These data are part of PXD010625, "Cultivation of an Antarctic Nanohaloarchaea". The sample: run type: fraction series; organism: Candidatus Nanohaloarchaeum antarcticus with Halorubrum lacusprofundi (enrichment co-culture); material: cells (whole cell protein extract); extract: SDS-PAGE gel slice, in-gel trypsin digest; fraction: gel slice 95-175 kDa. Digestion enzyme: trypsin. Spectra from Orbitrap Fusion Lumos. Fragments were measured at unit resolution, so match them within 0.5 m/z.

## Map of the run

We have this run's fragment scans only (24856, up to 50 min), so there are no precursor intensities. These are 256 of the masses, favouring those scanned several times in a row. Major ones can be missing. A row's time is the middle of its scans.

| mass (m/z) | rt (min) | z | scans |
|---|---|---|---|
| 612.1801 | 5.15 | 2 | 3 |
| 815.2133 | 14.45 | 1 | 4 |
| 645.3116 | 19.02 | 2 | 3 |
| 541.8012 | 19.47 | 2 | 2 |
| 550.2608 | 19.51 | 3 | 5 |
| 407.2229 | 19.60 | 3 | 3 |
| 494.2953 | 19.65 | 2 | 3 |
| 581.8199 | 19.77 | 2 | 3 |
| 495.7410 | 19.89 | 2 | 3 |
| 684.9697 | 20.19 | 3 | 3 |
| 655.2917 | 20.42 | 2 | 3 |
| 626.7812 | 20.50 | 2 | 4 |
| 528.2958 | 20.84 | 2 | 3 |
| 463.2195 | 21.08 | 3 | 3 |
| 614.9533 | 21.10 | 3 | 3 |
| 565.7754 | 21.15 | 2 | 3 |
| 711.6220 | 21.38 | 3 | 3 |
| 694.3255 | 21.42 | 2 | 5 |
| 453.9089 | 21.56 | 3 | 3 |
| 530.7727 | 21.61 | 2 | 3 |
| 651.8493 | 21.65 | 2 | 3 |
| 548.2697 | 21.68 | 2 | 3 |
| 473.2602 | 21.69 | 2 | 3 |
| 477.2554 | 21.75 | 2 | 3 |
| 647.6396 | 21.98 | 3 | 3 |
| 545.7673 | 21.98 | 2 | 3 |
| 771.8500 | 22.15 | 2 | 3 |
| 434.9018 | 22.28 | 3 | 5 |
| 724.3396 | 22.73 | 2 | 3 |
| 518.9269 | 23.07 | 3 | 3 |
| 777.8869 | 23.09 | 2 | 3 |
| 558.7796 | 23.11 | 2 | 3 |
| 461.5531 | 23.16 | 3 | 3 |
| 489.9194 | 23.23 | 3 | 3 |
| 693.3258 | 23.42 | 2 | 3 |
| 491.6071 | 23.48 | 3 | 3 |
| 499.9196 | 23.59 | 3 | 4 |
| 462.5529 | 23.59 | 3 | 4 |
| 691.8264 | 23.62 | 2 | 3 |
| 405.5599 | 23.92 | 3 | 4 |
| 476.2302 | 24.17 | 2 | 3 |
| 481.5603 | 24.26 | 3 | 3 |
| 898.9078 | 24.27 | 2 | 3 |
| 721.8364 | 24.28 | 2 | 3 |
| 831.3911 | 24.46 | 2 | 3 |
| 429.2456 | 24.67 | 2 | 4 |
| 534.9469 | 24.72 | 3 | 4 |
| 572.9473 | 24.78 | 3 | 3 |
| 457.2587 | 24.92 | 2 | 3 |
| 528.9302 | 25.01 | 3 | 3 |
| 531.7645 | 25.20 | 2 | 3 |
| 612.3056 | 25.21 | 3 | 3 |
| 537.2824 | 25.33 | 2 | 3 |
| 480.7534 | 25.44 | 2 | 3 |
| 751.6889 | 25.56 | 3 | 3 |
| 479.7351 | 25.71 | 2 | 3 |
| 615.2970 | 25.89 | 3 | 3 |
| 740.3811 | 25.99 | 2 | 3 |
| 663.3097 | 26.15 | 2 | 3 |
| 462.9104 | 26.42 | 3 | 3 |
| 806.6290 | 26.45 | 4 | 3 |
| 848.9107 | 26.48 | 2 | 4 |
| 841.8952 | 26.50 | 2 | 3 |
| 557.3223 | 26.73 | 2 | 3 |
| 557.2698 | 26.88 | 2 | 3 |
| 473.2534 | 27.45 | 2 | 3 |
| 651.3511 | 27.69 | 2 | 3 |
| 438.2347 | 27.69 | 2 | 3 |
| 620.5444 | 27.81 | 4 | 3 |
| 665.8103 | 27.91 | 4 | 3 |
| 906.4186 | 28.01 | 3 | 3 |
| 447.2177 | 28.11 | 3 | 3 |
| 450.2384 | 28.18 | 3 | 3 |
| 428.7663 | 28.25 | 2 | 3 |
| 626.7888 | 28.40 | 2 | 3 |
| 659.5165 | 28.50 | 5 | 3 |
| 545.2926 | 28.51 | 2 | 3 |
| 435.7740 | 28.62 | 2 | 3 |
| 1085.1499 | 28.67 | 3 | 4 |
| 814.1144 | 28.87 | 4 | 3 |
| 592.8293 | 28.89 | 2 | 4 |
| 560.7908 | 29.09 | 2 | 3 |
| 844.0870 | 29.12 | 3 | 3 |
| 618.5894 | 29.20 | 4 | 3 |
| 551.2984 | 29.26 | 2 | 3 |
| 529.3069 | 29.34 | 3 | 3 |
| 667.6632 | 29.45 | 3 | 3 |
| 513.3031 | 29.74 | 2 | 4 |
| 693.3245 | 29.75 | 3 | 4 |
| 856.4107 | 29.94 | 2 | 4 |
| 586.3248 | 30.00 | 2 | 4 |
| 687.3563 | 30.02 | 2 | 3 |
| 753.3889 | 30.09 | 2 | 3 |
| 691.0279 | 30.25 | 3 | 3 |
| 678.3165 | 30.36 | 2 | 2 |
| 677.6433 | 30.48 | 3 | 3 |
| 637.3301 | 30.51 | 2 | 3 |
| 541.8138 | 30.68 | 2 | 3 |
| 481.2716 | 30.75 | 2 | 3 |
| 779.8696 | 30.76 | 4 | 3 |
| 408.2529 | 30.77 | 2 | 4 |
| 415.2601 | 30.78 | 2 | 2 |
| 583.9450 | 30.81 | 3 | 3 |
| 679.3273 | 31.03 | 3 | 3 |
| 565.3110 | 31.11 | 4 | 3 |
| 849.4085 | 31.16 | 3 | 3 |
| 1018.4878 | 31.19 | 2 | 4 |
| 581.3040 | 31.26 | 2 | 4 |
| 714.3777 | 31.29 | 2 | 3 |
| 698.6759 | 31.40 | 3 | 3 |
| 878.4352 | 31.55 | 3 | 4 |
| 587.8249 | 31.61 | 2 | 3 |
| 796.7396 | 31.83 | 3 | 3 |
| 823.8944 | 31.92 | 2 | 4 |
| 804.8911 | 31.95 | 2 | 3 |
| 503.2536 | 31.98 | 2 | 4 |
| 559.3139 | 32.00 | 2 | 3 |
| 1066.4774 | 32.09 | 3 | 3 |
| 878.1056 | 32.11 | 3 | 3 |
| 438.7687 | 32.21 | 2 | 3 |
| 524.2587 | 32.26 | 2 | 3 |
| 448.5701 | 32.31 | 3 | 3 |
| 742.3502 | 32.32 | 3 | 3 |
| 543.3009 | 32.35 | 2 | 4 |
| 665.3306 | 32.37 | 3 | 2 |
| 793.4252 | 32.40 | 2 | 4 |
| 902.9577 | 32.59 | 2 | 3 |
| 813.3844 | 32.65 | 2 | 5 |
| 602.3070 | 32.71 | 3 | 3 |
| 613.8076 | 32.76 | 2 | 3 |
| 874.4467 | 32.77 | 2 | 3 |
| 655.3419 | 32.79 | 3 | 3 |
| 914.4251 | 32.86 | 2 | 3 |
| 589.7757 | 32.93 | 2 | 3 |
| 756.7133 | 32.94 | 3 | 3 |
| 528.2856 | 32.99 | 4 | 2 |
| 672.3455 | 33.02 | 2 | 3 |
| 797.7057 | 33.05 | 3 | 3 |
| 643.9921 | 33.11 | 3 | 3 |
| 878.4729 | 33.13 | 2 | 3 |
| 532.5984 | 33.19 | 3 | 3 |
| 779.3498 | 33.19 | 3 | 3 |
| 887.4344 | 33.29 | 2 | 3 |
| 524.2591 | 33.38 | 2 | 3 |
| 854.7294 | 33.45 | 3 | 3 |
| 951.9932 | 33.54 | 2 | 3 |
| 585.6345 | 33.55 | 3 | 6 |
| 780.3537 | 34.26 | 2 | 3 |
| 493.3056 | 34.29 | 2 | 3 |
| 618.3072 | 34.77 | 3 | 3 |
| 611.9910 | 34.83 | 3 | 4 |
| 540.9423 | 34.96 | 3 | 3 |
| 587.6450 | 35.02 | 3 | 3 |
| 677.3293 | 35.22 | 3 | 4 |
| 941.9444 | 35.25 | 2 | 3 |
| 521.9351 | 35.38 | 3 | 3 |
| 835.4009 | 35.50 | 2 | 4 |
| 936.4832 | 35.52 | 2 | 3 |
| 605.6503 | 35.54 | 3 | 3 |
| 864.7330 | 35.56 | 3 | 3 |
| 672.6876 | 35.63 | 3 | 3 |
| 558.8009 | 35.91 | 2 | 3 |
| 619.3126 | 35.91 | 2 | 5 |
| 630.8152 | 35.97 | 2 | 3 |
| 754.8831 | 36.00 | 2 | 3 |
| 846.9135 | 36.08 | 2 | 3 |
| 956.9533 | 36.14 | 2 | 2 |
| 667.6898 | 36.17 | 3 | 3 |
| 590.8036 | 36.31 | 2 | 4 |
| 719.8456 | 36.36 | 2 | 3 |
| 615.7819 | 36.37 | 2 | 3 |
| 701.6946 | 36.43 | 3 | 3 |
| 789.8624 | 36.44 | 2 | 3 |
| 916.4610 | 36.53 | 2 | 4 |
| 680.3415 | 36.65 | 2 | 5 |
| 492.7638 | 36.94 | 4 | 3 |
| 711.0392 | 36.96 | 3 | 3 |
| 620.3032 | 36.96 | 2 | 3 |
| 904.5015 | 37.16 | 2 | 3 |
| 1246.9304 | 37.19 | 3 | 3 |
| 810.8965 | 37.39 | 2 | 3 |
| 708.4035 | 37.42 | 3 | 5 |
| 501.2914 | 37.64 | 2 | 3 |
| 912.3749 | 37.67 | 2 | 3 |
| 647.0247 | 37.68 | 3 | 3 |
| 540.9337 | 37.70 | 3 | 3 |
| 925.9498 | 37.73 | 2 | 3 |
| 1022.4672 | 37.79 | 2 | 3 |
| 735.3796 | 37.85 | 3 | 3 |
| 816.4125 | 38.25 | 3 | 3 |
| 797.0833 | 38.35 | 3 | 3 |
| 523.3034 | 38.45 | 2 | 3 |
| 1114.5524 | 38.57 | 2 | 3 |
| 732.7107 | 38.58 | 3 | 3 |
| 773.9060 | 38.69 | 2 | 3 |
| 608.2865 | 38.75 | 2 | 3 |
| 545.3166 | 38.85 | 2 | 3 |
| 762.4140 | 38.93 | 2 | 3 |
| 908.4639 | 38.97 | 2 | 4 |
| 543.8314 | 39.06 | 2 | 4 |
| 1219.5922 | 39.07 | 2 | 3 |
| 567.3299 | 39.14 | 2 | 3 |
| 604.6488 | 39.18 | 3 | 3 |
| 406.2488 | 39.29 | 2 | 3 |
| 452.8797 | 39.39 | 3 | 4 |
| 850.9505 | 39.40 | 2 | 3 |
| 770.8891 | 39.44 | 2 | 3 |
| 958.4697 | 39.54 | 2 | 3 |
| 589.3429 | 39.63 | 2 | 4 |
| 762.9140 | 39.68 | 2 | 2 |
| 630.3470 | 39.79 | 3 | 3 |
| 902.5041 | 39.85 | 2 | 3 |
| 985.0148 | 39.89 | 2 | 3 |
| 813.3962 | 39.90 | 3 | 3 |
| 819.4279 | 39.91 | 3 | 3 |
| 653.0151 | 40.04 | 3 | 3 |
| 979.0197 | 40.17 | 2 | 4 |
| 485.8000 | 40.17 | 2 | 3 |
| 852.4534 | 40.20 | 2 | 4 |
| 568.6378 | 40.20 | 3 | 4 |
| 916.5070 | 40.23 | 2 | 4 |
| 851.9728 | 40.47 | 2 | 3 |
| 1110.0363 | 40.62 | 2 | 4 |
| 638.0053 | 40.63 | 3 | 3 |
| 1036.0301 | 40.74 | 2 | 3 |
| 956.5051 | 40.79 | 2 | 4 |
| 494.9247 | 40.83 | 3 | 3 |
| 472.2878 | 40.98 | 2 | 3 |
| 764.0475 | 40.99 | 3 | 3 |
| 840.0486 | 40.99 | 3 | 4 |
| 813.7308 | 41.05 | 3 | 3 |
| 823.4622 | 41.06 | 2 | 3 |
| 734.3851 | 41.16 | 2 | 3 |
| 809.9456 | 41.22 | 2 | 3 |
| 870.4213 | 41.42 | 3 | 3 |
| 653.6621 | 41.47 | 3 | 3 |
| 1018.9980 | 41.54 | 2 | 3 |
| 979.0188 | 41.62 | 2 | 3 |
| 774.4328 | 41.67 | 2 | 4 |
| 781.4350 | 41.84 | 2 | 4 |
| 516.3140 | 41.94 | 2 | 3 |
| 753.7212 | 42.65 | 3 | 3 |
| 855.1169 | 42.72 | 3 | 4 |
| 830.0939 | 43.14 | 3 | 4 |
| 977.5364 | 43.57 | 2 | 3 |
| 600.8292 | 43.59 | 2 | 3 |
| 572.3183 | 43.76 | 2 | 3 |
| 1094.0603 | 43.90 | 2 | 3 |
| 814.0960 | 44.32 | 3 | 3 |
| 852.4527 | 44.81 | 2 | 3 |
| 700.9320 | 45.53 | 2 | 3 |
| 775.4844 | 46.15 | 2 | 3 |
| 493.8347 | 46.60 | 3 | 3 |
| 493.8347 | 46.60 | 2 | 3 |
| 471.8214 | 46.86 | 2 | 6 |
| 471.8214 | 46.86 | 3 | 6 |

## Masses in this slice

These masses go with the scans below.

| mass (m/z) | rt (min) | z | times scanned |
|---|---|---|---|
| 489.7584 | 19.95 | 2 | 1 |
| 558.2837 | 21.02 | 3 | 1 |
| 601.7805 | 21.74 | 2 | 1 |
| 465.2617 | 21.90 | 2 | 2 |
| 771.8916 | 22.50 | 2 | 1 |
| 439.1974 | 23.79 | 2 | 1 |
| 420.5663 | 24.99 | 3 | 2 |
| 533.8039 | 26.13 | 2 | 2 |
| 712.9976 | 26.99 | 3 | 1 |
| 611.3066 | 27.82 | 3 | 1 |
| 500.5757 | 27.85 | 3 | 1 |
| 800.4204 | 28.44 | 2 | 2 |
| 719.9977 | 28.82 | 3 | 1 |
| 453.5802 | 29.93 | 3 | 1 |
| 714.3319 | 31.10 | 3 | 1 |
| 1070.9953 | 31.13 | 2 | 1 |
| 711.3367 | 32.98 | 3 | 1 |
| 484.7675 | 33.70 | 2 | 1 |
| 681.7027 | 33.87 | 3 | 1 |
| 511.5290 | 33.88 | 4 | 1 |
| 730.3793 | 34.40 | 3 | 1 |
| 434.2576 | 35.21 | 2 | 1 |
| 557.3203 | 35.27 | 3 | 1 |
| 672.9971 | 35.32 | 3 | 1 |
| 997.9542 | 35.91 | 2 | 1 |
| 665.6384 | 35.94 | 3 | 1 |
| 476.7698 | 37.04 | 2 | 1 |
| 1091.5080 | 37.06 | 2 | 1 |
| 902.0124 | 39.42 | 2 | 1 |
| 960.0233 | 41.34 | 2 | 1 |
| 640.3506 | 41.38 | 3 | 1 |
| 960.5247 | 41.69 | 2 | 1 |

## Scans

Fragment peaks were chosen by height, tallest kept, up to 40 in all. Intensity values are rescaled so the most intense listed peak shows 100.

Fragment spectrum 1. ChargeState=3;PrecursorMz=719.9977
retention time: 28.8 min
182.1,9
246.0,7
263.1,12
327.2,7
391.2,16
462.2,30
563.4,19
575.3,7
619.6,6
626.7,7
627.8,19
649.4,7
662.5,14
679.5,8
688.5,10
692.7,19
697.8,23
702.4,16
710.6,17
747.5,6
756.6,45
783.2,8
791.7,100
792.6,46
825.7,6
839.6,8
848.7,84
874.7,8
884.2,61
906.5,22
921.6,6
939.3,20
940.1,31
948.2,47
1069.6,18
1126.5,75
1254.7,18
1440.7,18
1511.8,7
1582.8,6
Assignments: 563.4 (y5); 662.5 (y6 +V); 906.5 (y8 +DE); 1069.6 (y9 +Y); 1126.5 (y10 +G); 1254.7 (y11 +K); 627.8 (y11++); 692.7 (y12++ +E); 1440.7 (y13 +G); 1511.8 (y14 +A); 756.6 (y14++); 1582.8 (y15 +A); 791.7 (y15++); 884.2 (y17++ +AI); 948.2 (y18++ +Q); 263.1 (b2 +DM[Oxidation]); 391.2 (b3 +Q); 575.3 (b5 +AI); 747.5 (y14-H2O++); 783.2 (y15-H2O++); 462.2 (b4 or y4); 848.7 (y16++ or b16++)
Likeliest peptide: DM[Oxidation]QAIAAGEKGYDEVTEASR via the M+1 peak
Posterior probability: 0.99

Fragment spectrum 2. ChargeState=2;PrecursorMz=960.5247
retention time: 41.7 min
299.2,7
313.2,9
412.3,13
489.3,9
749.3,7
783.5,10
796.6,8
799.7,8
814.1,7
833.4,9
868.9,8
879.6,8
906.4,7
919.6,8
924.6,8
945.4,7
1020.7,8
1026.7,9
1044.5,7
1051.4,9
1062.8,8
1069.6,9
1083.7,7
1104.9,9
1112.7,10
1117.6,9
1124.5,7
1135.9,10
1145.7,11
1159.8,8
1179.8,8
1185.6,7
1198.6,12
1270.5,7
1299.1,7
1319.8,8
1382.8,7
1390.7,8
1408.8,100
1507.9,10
Assignments: 489.3 (y5); 1051.4 (y11); 1198.6 (y12 +F); 1408.8 (y14 +PI); 1507.9 (y15 +V); 412.3 (b5); 1159.8 (b12); 1390.7 (y14-H2O); 313.2 (a4)
Likeliest peptide: VGAIAVPIFSGFGVDAAATR via the M+1 peak
Posterior probability: 0.90

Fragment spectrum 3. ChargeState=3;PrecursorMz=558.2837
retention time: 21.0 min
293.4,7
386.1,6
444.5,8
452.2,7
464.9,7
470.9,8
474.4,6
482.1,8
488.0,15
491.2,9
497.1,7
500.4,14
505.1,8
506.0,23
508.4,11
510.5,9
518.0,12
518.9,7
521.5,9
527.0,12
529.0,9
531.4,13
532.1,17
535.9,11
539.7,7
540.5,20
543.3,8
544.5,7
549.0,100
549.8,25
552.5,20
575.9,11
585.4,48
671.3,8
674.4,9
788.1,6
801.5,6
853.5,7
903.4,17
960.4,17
Assignments: 585.4 (y5); 293.4 (y5++); 674.4 (b7); 903.4 (b10 +GGD); 452.2 (b10++); 960.4 (b11 +G); 549.0 (y11-H2O++); 535.9 (b12-H2O++); 552.5 (p-H2O+++)
Likeliest peptide: RSSGGNDGGDGKPLTVR
Posterior probability: 0.90

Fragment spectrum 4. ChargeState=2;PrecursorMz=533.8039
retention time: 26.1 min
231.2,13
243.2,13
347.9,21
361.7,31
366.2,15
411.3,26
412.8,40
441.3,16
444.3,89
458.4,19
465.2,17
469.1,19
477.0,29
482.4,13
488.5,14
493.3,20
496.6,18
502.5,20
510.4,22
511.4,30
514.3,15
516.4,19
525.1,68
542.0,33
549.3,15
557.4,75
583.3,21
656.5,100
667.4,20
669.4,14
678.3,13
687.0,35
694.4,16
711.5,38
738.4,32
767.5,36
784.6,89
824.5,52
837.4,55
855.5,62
Assignments: 444.3 (y4); 557.4 (y5 +I); 656.5 (y6 +V); 784.6 (y7 +Q); 855.5 (y8 +A); 477.0 (y9++ +P); 411.3 (b4); 510.4 (b5 +V); 493.3 (b5-NH3); 525.1 (p-H2O++)
Likeliest peptide: [Carbamidomethyl]-GPAQVIPATR
Posterior probability: 0.80
Runners-up: something else (0.20)

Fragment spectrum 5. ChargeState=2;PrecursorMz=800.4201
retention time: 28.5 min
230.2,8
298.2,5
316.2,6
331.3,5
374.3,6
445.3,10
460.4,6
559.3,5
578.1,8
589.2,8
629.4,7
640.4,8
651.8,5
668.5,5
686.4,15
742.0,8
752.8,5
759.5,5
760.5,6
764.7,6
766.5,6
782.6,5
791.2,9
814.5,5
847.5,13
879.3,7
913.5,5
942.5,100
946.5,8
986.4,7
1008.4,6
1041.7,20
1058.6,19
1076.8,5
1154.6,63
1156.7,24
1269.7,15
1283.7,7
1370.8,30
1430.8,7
Assignments: 460.4 (y4); 942.5 (y8); 1041.7 (y9 +V); 1156.7 (y10 +D); 1269.7 (y11 +L); 1370.8 (y12 +T); 686.4 (y12++); 230.2 (b2 +TQ); 331.3 (b3 +T); 559.3 (b5 +LD); 640.4 (b6-H2O); 791.2 (p-H2O++)
Likeliest peptide: TQTLDVPQQEAITR
Posterior probability: 0.99

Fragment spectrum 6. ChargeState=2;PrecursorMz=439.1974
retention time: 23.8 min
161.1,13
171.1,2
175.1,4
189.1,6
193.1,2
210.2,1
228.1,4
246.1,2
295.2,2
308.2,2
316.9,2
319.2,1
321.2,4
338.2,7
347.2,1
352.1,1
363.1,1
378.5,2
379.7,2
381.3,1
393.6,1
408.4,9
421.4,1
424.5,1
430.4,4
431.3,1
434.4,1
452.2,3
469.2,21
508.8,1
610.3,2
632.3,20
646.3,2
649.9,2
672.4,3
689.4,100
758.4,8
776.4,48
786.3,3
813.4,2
Assignments: 175.1 (y1 +R); 338.2 (y2 +Y); 469.2 (y3 +M); 632.3 (y4 +Y); 316.9 (y4++); 689.4 (y5 +G); 776.4 (y6 +S); 189.1 (b2 +TS); 321.2 (y2-NH3); 452.2 (y3-NH3); 672.4 (y5-NH3); 758.4 (y6-H2O); 379.7 (y6-H2O++); 171.1 (b2-H2O); 228.1 (b3-H2O); 161.1 (a2); 430.4 (p-H2O++)
Likeliest peptide: TSGYMYR
Posterior probability: 0.99

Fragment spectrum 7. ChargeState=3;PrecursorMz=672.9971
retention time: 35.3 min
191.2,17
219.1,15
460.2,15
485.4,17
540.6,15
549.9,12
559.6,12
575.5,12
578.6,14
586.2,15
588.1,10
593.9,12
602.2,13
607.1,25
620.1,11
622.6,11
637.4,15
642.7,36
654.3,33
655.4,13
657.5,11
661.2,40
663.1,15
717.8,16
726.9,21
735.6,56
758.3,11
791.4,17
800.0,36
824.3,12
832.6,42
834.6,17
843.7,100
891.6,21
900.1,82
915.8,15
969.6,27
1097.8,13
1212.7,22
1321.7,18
Assignments: 460.2 (y4); 575.5 (y5 +D); 832.6 (y8 +GLS); 969.6 (y9 +H); 485.4 (y9++); 1097.8 (y10 +Q); 1212.7 (y11 +D); 607.1 (y11++); 642.7 (y12++ +A); 735.6 (y13++ +W); 800.0 (y14++ +E); 843.7 (y15++ +S); 900.1 (y16++ +L); 219.1 (b2 +AF); 540.6 (y10-H2O++); 834.6 (y15-H2O++); 191.2 (a2)
Likeliest peptide: AFLSEWADQHGLSDATLR
Posterior probability: 0.99

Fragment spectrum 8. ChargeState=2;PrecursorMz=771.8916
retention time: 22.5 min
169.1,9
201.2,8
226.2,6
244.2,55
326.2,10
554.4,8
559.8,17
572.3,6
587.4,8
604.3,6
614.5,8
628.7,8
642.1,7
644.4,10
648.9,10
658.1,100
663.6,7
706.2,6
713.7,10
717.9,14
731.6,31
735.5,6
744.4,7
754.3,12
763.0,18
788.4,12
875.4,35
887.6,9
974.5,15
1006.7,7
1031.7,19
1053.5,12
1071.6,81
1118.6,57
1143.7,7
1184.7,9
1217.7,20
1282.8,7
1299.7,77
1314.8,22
Assignments: 244.2 (y2 +PK); 887.6 (y8); 974.5 (y9 +S); 1031.7 (y10 +G); 1118.6 (y11 +S); 559.8 (y11++); 1217.7 (y12 +V); 1314.8 (y13 +P); 658.1 (y13++); 326.2 (b3 +DLP); 1184.7 (b12); 1299.7 (b13 +D); 226.2 (y2-H2O); 648.9 (y13-H2O++); 1282.8 (b13-NH3); 201.2 (a2); 763.0 (p-H2O++)
Likeliest peptide: DLPVSGSGQNKTDPK
Posterior probability: 0.99

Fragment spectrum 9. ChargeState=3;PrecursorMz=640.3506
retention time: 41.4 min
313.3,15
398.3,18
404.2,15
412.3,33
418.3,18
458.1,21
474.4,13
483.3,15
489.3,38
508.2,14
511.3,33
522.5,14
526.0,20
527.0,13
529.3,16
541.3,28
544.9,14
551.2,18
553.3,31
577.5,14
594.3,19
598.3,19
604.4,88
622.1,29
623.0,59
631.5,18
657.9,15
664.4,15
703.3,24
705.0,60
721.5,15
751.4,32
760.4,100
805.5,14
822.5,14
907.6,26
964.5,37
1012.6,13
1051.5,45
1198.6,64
Assignments: 418.3 (y4); 489.3 (y5 +A); 604.4 (y6 +D); 703.3 (y7 +V); 760.4 (y8 +G); 907.6 (y9 +F); 964.5 (y10 +G); 1051.5 (y11 +S); 1198.6 (y12 +F); 705.0 (y14++ +PI); 412.3 (b5); 511.3 (b6 +V); 721.5 (b8 +PI); 1012.6 (b11 +FSG); 751.4 (b16++); 822.5 (b18++ +AA); 313.3 (a4)
Likeliest peptide: VGAIAVPIFSGFGVDAAATR
Posterior probability: 0.99

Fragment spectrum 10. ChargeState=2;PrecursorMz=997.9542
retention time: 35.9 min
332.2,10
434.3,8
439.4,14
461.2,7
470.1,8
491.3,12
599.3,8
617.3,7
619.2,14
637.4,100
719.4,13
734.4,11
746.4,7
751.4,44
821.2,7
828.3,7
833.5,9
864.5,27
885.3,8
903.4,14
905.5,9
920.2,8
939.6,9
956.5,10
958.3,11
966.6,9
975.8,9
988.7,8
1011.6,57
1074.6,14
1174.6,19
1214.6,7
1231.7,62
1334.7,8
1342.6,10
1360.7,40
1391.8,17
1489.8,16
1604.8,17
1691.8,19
Assignments: 439.4 (y3 +YEK); 637.4 (y5 +PT); 751.4 (y6 +N); 864.5 (y7 +L); 1011.6 (y8 +F); 1174.6 (y9 +Y); 1231.7 (y10 +G); 1360.7 (y11 +E); 1489.8 (y12 +E); 1604.8 (y13 +D); 1691.8 (y14 +S); 920.2 (y15++ +F); 821.2 (b8); 734.4 (y6-NH3); 1214.6 (y10-NH3); 1342.6 (y11-H2O); 939.6 (y16-H2O++); 617.3 (b6-H2O); 746.4 (b7-H2O); 966.6 (b9-H2O); 956.5 (a9)
Likeliest peptide: VGFSDEEGYFLNPTYEK
Posterior probability: 0.99

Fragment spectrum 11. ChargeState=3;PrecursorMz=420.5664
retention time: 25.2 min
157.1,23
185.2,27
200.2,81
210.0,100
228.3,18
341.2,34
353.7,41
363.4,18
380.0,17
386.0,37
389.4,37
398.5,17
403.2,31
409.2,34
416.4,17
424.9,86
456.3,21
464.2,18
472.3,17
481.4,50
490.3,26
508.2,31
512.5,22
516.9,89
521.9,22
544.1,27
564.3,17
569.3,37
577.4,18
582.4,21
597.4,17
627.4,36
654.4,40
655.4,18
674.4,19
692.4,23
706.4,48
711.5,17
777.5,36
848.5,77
Assignments: 341.2 (y3 +HGK); 456.3 (y4 +D); 569.3 (y5 +I); 706.4 (y6 +H); 353.7 (y6++); 777.5 (y7 +A); 389.4 (y7++); 848.5 (y8 +A); 424.9 (y8++); 481.4 (y9++ +I); 516.9 (y10++ +A); 228.3 (b2 +NI); 403.2 (b8++); 472.3 (y9-H2O++); 564.3 (y11-H2O++); 674.4 (b7-NH3); 200.2 (a2)
Likeliest peptide: NIAIAAHIDHGK
Posterior probability: 0.99

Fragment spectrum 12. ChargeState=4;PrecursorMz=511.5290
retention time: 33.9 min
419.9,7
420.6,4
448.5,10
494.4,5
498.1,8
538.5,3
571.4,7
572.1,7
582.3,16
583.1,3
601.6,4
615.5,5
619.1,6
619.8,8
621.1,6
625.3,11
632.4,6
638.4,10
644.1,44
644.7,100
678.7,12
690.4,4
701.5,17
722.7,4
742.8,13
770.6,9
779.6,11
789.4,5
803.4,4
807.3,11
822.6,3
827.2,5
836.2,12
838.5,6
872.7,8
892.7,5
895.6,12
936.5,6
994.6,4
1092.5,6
Assignments: 644.7 (y6); 701.5 (y7 +G); 838.5 (y8 +H); 419.9 (y8++); 895.6 (y9 +G); 994.6 (y10 +V); 498.1 (y10++); 571.4 (y11++ +F); 621.1 (y12++ +V); 678.7 (y13++ +D); 742.8 (y14++ +K); 807.3 (y15++ +E); 872.7 (y16++ +M); 582.3 (y16+++); 625.3 (y17+++ +E); 644.1 (y18+++ +G); 803.4 (b7); 779.6 (b15++); 836.2 (b16++ +L); 892.7 (b17++ +L); 770.6 (b15-H2O++); 448.5 (y9++ or b12+++)
Likeliest peptide: LGEMEKDVFVGHGASLLLK
Posterior probability: 0.99

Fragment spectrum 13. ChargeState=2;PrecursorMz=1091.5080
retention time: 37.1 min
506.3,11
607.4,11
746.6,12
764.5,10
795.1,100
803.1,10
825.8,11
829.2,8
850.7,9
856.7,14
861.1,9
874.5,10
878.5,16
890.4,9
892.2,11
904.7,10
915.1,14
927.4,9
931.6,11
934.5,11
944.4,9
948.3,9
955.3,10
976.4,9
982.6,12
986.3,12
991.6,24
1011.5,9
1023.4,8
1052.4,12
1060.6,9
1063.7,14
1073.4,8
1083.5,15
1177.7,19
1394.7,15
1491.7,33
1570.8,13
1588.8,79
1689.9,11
Assignments: 506.3 (y4); 607.4 (y5 +T); 934.5 (y8 +PMV); 991.6 (y9 +G); 1177.7 (y10 +W); 1394.7 (y12 +GC[Carbamidomethyl]); 1491.7 (y13 +P); 746.6 (y13++); 1588.8 (y14 +P); 795.1 (y14++); 1689.9 (y15 +T); 1570.8 (y14-H2O)
Likeliest peptide: VETYTPPGC[Carbamidomethyl]WGPMVTPSFR
Posterior probability: 0.99

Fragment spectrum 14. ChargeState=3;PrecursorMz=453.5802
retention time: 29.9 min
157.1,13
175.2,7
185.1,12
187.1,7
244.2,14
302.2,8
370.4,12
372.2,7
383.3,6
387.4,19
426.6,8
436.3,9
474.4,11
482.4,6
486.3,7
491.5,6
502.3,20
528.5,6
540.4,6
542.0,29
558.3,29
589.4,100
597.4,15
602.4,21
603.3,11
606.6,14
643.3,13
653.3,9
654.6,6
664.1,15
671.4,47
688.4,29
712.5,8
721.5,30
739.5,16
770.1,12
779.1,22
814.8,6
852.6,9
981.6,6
Assignments: 175.2 (y1 +R); 387.4 (y3 +VL); 502.3 (y4 +D); 589.4 (y5 +S); 688.4 (y6 +V); 372.2 (b4); 558.3 (b6 +GE); 671.4 (b7 +I); 157.1 (y1-H2O); 540.4 (b6-H2O); 653.3 (b7-H2O)
Likeliest peptide: GKADGEIVSDVLR
Posterior probability: 0.99

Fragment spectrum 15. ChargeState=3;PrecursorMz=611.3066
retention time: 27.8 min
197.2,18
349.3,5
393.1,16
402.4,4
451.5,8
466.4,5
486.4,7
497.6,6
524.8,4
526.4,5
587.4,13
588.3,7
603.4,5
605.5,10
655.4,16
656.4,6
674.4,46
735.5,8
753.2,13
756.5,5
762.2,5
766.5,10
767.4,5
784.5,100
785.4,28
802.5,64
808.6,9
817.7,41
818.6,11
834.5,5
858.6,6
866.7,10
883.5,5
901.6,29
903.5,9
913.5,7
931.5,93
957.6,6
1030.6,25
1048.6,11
Assignments: -
Likeliest peptide: unidentified

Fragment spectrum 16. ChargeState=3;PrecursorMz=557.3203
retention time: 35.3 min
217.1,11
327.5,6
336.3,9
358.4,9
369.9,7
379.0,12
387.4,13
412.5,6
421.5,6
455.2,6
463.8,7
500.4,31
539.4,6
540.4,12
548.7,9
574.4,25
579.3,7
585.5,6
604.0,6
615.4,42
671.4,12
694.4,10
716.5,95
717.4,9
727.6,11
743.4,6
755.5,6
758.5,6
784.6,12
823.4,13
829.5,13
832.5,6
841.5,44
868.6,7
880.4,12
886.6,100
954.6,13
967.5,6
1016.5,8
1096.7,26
Assignments: 387.4 (y3 +VLR); 500.4 (y4 +L); 615.4 (y5 +D); 716.5 (y6 +T); 829.5 (y7 +I); 886.6 (y8 +G); 1096.7 (y10 +PL); 548.7 (y10++); 727.6 (y13++ +TKQ); 217.1 (b2 +TD); 574.4 (b5 +TKQ); 671.4 (b6 +P); 336.3 (b6++); 784.6 (b7 +L); 841.5 (b8 +G); 421.5 (b8++); 954.6 (b9 +I); 868.6 (y8-H2O); 604.0 (y11-H2O++); 823.4 (b8-H2O); 412.5 (b8-H2O++); 717.4 (y6 isotope)
Likeliest peptide: TDTKQPLGITDLVLR
Posterior probability: 0.99

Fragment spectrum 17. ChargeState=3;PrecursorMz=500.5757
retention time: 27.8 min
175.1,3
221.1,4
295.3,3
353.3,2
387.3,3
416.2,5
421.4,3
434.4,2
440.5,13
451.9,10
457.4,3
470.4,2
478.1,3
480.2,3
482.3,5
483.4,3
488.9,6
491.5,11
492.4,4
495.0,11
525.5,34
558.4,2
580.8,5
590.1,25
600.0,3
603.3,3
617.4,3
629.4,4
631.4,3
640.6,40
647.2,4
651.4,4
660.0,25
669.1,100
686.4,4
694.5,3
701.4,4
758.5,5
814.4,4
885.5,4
Assignments: 175.1 (y1 +R); 416.2 (y6++); 451.9 (y7++ +A); 525.5 (y8++ +F); 640.6 (y10++ +TE); 669.1 (y11++ +G); 221.1 (b2 +YG); 701.4 (y5-NH3); 660.0 (y11-H2O++); 440.5 (y11-H2O+++); 590.1 (y9++ or b10-H2O++); 495.0 (p-H2O+++)
Likeliest peptide: YGTEFALEERER
Posterior probability: 0.99

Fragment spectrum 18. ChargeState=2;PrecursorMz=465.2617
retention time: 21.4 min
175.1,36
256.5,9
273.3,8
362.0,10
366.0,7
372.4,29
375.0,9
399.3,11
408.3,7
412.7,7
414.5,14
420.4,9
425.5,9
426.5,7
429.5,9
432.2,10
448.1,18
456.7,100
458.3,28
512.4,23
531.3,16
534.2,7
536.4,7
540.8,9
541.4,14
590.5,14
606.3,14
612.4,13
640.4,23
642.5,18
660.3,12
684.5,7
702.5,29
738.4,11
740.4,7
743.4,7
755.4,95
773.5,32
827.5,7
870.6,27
Assignments: 175.1 (y1 +R); 531.3 (y5); 660.3 (y6 +E); 773.5 (y7 +L); 399.3 (b3 +RLE); 541.4 (b5 +AA); 640.4 (b6 +V); 755.4 (b7 +D); 738.4 (b7-NH3); 612.4 (a6); 456.7 (p-H2O++)
Likeliest peptide: RLEAAVDR
Posterior probability: 0.99

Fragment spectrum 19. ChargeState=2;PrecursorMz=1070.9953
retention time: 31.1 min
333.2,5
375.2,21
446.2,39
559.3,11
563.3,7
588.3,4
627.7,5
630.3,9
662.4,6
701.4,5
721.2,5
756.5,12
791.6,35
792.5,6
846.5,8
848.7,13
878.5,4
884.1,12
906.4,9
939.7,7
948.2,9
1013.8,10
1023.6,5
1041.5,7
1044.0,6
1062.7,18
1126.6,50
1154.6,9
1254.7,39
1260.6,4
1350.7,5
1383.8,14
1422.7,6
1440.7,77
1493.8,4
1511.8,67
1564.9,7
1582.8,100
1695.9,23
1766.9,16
Assignments: 333.2 (y3 +ASR); 563.3 (y5 +TE); 662.4 (y6 +V); 791.6 (y7 +E); 906.4 (y8 +D); 1126.6 (y10 +GY); 1254.7 (y11 +K); 1383.8 (y12 +E); 1440.7 (y13 +G); 721.2 (y13++); 1511.8 (y14 +A); 756.5 (y14++); 1582.8 (y15 +A); 1695.9 (y16 +I); 848.7 (y16++); 1766.9 (y17 +A); 884.1 (y17++); 948.2 (y18++ +Q); 1013.8 (y19++ +M); 375.2 (b3 +DMQ); 446.2 (b4 +A); 559.3 (b5 +I); 630.3 (b6 +A); 701.4 (b7 +A); 1350.7 (b13); 1422.7 (y13-H2O); 1493.8 (y14-H2O); 1564.9 (y15-H2O); 792.5 (y7 isotope)
Likeliest peptide: DMQAIAAGEKGYDEVTEASR
Posterior probability: 0.99

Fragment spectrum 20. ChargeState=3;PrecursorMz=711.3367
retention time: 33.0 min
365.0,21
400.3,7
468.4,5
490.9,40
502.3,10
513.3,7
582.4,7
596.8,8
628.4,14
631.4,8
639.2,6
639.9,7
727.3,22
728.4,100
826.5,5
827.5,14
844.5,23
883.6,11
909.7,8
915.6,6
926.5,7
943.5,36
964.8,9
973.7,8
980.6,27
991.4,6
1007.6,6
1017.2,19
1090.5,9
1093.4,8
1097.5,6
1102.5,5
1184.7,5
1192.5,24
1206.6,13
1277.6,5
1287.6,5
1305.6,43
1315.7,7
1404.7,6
Assignments: 502.3 (y4); 631.4 (y5 +E); 728.4 (y6 +P); 365.0 (y6++); 827.5 (y7 +V); 1184.7 (y10 +EDL); 1315.7 (y11 +M); 727.3 (y12++ +H); 909.7 (y15++ +SDY); 973.7 (y16++ +Q); 1017.2 (y17++ +S); 1192.5 (b10); 596.8 (b10++); 1305.6 (b11 +L); 1404.7 (b12 +V); 1287.6 (b11-H2O)
Likeliest peptide: VSQSDYHMEDLVPELNQK
Posterior probability: 0.99

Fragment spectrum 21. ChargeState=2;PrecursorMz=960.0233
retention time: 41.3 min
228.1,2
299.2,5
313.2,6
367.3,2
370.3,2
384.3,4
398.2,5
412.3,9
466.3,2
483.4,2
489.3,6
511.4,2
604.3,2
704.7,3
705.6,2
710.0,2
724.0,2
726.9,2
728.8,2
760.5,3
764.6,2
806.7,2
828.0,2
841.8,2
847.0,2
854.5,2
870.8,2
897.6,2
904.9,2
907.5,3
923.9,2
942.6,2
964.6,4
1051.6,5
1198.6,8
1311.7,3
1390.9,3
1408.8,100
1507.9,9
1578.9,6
Same neutral mass as scan 9, at another charge and at about the same time. Recurring here: scan 9's b5, b6, y5, y6, y8, y9, y10 and y11.
Assignments: 489.3 (y5); 604.3 (y6 +D); 760.5 (y8 +GV); 907.5 (y9 +F); 964.6 (y10 +G); 1051.6 (y11 +S); 1311.7 (y13 +IF); 1408.8 (y14 +P); 1507.9 (y15 +V); 1578.9 (y16 +A); 228.1 (b3 +VGA); 412.3 (b5 +IA); 511.4 (b6 +V); 1390.9 (y14-H2O); 313.2 (a4); 384.3 (a5); 483.4 (a6)
Likeliest peptide: VGAIAVPIFSGFGVDAAATR
Posterior probability: 0.99

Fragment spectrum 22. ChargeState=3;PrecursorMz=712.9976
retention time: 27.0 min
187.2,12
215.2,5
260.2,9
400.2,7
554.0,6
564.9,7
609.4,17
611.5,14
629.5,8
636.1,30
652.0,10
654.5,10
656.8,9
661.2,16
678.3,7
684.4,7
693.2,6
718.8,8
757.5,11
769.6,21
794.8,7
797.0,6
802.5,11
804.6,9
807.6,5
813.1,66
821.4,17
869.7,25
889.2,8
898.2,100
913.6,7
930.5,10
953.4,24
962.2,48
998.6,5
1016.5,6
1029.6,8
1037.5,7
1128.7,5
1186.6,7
Assignments: 609.4 (y5); 821.4 (y7 +PD); 1037.5 (y9 +SE); 654.5 (y11++ +NR); 718.8 (y12++ +E); 769.6 (y13++ +T); 813.1 (y14++ +S); 869.7 (y15++ +L); 898.2 (y16++ +G); 962.2 (y17++ +Q); 215.2 (b2 +DV); 400.2 (b4 +QG); 889.2 (y16-H2O++); 684.4 (b7-NH3); 187.2 (a2); 802.5 (a8); 636.1 (y17-H2O+++ or y17-NH3+++); 953.4 (y17-H2O++ or y17-NH3++)
Likeliest peptide: DVQGLSTENRSEPDTGFER
Posterior probability: 0.99

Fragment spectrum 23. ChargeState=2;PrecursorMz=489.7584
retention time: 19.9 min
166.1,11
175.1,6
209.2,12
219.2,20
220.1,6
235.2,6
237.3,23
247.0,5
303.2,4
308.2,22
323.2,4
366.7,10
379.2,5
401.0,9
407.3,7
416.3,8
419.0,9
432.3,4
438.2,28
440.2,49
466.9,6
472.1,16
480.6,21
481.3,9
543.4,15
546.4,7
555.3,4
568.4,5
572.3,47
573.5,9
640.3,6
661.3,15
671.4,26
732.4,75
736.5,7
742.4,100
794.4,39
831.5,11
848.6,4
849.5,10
Assignments: 175.1 (y1 +R); 572.3 (y5); 671.4 (y6 +V); 742.4 (y7 +A); 440.2 (y8++ +H); 237.3 (b2 +VH); 308.2 (b3 +A); 407.3 (b4 +V); 555.3 (y5-NH3); 219.2 (b2-H2O); 209.2 (a2); 379.2 (a4); 480.6 (p-H2O++); 573.5 (y5 isotope)
Likeliest peptide: VHAVPNADR
Posterior probability: 0.90

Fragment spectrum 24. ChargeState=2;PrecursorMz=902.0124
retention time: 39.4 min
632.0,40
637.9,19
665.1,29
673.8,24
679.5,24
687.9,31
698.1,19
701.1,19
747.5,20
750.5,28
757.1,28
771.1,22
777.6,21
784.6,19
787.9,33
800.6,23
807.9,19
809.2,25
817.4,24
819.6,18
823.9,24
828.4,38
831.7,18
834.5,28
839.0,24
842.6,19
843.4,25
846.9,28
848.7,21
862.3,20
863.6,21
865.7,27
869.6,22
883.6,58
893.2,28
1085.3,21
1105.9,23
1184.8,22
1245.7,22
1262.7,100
Assignments: -
Likeliest peptide: unknown

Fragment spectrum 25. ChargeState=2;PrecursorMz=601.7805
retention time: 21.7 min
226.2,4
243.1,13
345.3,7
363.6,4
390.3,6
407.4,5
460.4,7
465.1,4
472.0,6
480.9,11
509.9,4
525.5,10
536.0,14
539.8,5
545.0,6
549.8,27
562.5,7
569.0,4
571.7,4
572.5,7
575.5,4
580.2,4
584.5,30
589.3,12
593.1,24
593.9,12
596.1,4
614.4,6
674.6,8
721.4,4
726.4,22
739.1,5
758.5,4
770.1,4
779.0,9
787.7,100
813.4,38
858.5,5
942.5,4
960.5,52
Assignments: 345.3 (y3 +VAR); 589.3 (y5 +ED); 726.4 (y6 +H); 813.4 (y7 +S); 407.4 (y7++); 960.5 (y8 +F); 480.9 (y8++); 545.0 (y9++ +Q); 243.1 (b2 +NQ); 390.3 (b3 +F); 614.4 (b5 +SH); 858.5 (b7 +ED); 942.5 (y8-H2O); 536.0 (y9-H2O++); 226.2 (b2-NH3); 593.1 (p-H2O++)
Likeliest peptide: NQFSHEDVAR
Posterior probability: 0.99

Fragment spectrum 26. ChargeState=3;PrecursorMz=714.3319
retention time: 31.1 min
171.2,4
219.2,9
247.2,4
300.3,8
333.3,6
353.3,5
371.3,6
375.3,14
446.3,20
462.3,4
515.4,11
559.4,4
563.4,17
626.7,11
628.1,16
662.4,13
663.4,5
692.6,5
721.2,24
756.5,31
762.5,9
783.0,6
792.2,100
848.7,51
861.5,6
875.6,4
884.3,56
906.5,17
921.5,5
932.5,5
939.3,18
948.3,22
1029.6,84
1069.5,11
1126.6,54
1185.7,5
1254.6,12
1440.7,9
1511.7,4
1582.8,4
Same neutral mass as scan 19, at another charge and at about the same time. Shared peaks include that scan's y13, y13++, y14, y14++, y15, y16++, y17++ and y18++.
Assignments: 333.3 (y3 +ASR); 462.3 (y4 +E); 563.4 (y5 +T); 662.4 (y6 +V); 906.5 (y8 +DE); 1069.5 (y9 +Y); 1126.6 (y10 +G); 1254.6 (y11 +K); 628.1 (y11++); 692.6 (y12++ +E); 1440.7 (y13 +G); 721.2 (y13++); 1511.7 (y14 +A); 756.5 (y14++); 1582.8 (y15 +A); 792.2 (y15++); 848.7 (y16++ +I); 884.3 (y17++ +A); 948.3 (y18++ +Q); 247.2 (b2 +DM); 375.3 (b3 +Q); 446.3 (b4 +A); 559.4 (b5 +I); 783.0 (y15-H2O++); 939.3 (y18-H2O++); 219.2 (a2); 626.7 (y18-H2O+++ or y18-NH3+++); 663.4 (y6 isotope)
Likeliest peptide: DMQAIAAGEKGYDEVTEASR
Posterior probability: 0.99

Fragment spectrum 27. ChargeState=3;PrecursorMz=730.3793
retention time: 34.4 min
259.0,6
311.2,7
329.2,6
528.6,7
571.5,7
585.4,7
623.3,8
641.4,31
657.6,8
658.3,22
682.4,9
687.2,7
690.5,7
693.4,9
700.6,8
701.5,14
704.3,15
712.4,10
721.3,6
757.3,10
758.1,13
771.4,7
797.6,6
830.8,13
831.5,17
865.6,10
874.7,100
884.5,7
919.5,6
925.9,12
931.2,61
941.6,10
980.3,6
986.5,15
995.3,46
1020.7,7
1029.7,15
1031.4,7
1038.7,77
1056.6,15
Assignments: -
Likeliest peptide: unassigned

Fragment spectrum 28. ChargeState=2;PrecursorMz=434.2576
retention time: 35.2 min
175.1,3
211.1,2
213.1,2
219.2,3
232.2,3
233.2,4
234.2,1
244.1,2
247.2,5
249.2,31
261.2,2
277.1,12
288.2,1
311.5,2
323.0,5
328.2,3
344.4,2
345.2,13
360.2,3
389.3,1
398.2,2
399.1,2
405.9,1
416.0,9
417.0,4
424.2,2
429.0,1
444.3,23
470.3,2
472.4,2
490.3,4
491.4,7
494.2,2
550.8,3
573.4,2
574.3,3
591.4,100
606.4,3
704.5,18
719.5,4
Assignments: 175.1 (y1 +R); 232.2 (y2 +G); 345.2 (y3 +I); 444.3 (y4 +V); 591.4 (y5 +F); 704.5 (y6 +L); 277.1 (b2 +YL); 328.2 (y3-NH3); 574.3 (y5-NH3); 249.2 (a2)
Likeliest peptide: YLFVIGR
Posterior probability: 0.99

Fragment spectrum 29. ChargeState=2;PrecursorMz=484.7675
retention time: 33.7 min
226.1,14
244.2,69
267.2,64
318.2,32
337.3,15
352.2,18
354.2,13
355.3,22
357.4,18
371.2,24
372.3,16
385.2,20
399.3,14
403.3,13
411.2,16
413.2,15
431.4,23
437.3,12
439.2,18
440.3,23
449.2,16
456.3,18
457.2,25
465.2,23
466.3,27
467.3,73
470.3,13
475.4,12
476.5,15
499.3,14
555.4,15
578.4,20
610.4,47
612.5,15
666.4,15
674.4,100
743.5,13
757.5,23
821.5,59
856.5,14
Assignments: 244.2 (y2 +PK); 357.4 (y3 +I); 470.3 (y4 +I); 674.4 (y6 +GM[Oxidation]); 821.5 (y7 +F); 352.2 (b3 +FFG); 499.3 (b4 +M[Oxidation]); 226.1 (y2-H2O); 267.2 (a2)
Likeliest peptide: FFGM[Oxidation]IIPK
Posterior probability: 0.99

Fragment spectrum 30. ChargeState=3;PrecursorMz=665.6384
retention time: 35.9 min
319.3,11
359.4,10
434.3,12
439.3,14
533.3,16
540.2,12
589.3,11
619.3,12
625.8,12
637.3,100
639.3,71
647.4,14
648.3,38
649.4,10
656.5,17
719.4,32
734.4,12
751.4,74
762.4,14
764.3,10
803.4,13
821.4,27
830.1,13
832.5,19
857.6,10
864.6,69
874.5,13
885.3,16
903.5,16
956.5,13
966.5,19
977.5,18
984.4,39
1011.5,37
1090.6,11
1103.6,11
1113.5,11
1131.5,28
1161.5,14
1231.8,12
Same neutral mass as scan 10, in a different charge state and at about the same time. The peaks in common include that scan's b8, y3, y5, y6, y7, y8 and y10.
Assignments: 439.3 (y3 +YEK); 540.2 (y4 +T); 637.3 (y5 +P); 319.3 (y5++); 751.4 (y6 +N); 864.6 (y7 +L); 1011.5 (y8 +F); 1231.8 (y10 +GY); 764.3 (b7); 821.4 (b8 +G); 984.4 (b9 +Y); 1131.5 (b10 +F); 619.3 (y5-H2O); 734.4 (y6-NH3); 1113.5 (b10-H2O); 719.4 (b13-H2O++)
Likeliest peptide: VGFSDEEGYFLNPTYEK
Posterior probability: 0.99

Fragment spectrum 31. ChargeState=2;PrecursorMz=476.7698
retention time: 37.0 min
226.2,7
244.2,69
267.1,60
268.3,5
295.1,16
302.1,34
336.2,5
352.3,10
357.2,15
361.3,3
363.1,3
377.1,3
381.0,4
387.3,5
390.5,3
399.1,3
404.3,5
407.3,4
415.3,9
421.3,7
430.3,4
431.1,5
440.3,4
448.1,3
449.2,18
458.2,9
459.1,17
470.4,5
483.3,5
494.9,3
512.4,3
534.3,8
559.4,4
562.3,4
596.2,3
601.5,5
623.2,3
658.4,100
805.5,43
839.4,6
Compared with scan 29, the neutral mass is about 16.00 Da lighter. Shared peaks include that scan's b3, y2, y3 and y4. Moved by the same mass: scan 29's b4 to 483.3, y6 to 658.4, y7 to 805.5.
Assignments: 244.2 (y2 +PK); 357.2 (y3 +I); 470.4 (y4 +I); 601.5 (y5 +M); 658.4 (y6 +G); 805.5 (y7 +F); 295.1 (b2 +FF); 352.3 (b3 +G); 483.3 (b4 +M); 596.2 (b5 +I); 226.2 (y2-H2O); 267.1 (a2)
Likeliest peptide: FFGMIIPK
Posterior probability: 0.99

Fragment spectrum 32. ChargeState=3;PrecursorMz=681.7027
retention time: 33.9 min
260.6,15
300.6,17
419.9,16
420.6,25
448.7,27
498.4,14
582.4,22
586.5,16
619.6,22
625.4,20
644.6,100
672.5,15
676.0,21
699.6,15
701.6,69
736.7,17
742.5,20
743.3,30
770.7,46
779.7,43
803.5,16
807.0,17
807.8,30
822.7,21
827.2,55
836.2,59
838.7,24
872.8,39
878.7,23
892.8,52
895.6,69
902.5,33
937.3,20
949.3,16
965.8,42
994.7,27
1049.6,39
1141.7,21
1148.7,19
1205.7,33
The same neutral mass as scan 12, in a different charge state and at about the same time. Shared peaks include that scan's y8++, y9, y10, y14++, y15++, y16++, y16+++ and y17+++.
Assignments: 644.6 (y6); 701.6 (y7 +G); 838.7 (y8 +H); 419.9 (y8++); 895.6 (y9 +G); 994.7 (y10 +V); 1141.7 (y11 +F); 742.5 (y14++ +KDV); 807.0 (y15++ +E); 872.8 (y16++ +M); 582.4 (y16+++); 937.3 (y17++ +E); 625.4 (y17+++); 965.8 (y18++ +G); 803.5 (b7); 902.5 (b8 +V); 1049.6 (b9 +F); 1148.7 (b10 +V); 1205.7 (b11 +G); 779.7 (b15++); 836.2 (b16++ +L); 892.8 (b17++ +L); 949.3 (b18++ +L); 770.7 (b15-H2O++); 448.7 (y9++ or b12+++); 676.0 (p-H2O+++)
Likeliest peptide: LGEMEKDVFVGHGASLLLK
Posterior probability: 0.99

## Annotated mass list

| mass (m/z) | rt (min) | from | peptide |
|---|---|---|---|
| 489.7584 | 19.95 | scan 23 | VHAVPNADR |
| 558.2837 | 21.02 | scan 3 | RSSGGNDGGDGKPLTVR |
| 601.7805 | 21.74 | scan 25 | NQFSHEDVAR |
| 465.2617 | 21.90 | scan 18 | RLEAAVDR |
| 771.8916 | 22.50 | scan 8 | DLPVSGSGQNKTDPK |
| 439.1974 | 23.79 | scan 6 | TSGYMYR |
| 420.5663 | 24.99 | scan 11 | NIAIAAHIDHGK |
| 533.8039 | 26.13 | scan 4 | [Carbamidomethyl]-GPAQVIPATR (uncertain) |
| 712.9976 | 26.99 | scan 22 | DVQGLSTENRSEPDTGFER |
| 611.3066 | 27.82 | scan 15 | unknown |
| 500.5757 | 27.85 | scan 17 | YGTEFALEERER |
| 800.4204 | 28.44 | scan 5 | TQTLDVPQQEAITR |
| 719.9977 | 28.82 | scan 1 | DM[Oxidation]QAIAAGEKGYDEVTEASR via the M+1 peak |
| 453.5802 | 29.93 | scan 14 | GKADGEIVSDVLR |
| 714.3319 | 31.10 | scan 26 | DMQAIAAGEKGYDEVTEASR |
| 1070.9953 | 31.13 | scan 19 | DMQAIAAGEKGYDEVTEASR |
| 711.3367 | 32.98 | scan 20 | VSQSDYHMEDLVPELNQK |
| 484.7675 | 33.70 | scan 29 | FFGM[Oxidation]IIPK |
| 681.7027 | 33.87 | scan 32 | LGEMEKDVFVGHGASLLLK |
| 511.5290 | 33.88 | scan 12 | LGEMEKDVFVGHGASLLLK |
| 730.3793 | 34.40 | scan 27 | unknown |
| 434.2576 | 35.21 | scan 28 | YLFVIGR |
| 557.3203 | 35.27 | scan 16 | TDTKQPLGITDLVLR |
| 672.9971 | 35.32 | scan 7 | AFLSEWADQHGLSDATLR |
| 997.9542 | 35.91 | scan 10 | VGFSDEEGYFLNPTYEK |
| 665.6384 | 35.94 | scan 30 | VGFSDEEGYFLNPTYEK |
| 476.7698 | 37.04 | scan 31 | FFGMIIPK |
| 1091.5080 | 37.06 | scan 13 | VETYTPPGC[Carbamidomethyl]WGPMVTPSFR |
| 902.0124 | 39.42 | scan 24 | unknown |
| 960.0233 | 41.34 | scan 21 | VGAIAVPIFSGFGVDAAATR |
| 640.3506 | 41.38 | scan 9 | VGAIAVPIFSGFGVDAAATR |
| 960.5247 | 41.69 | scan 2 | VGAIAVPIFSGFGVDAAATR via the M+1 peak |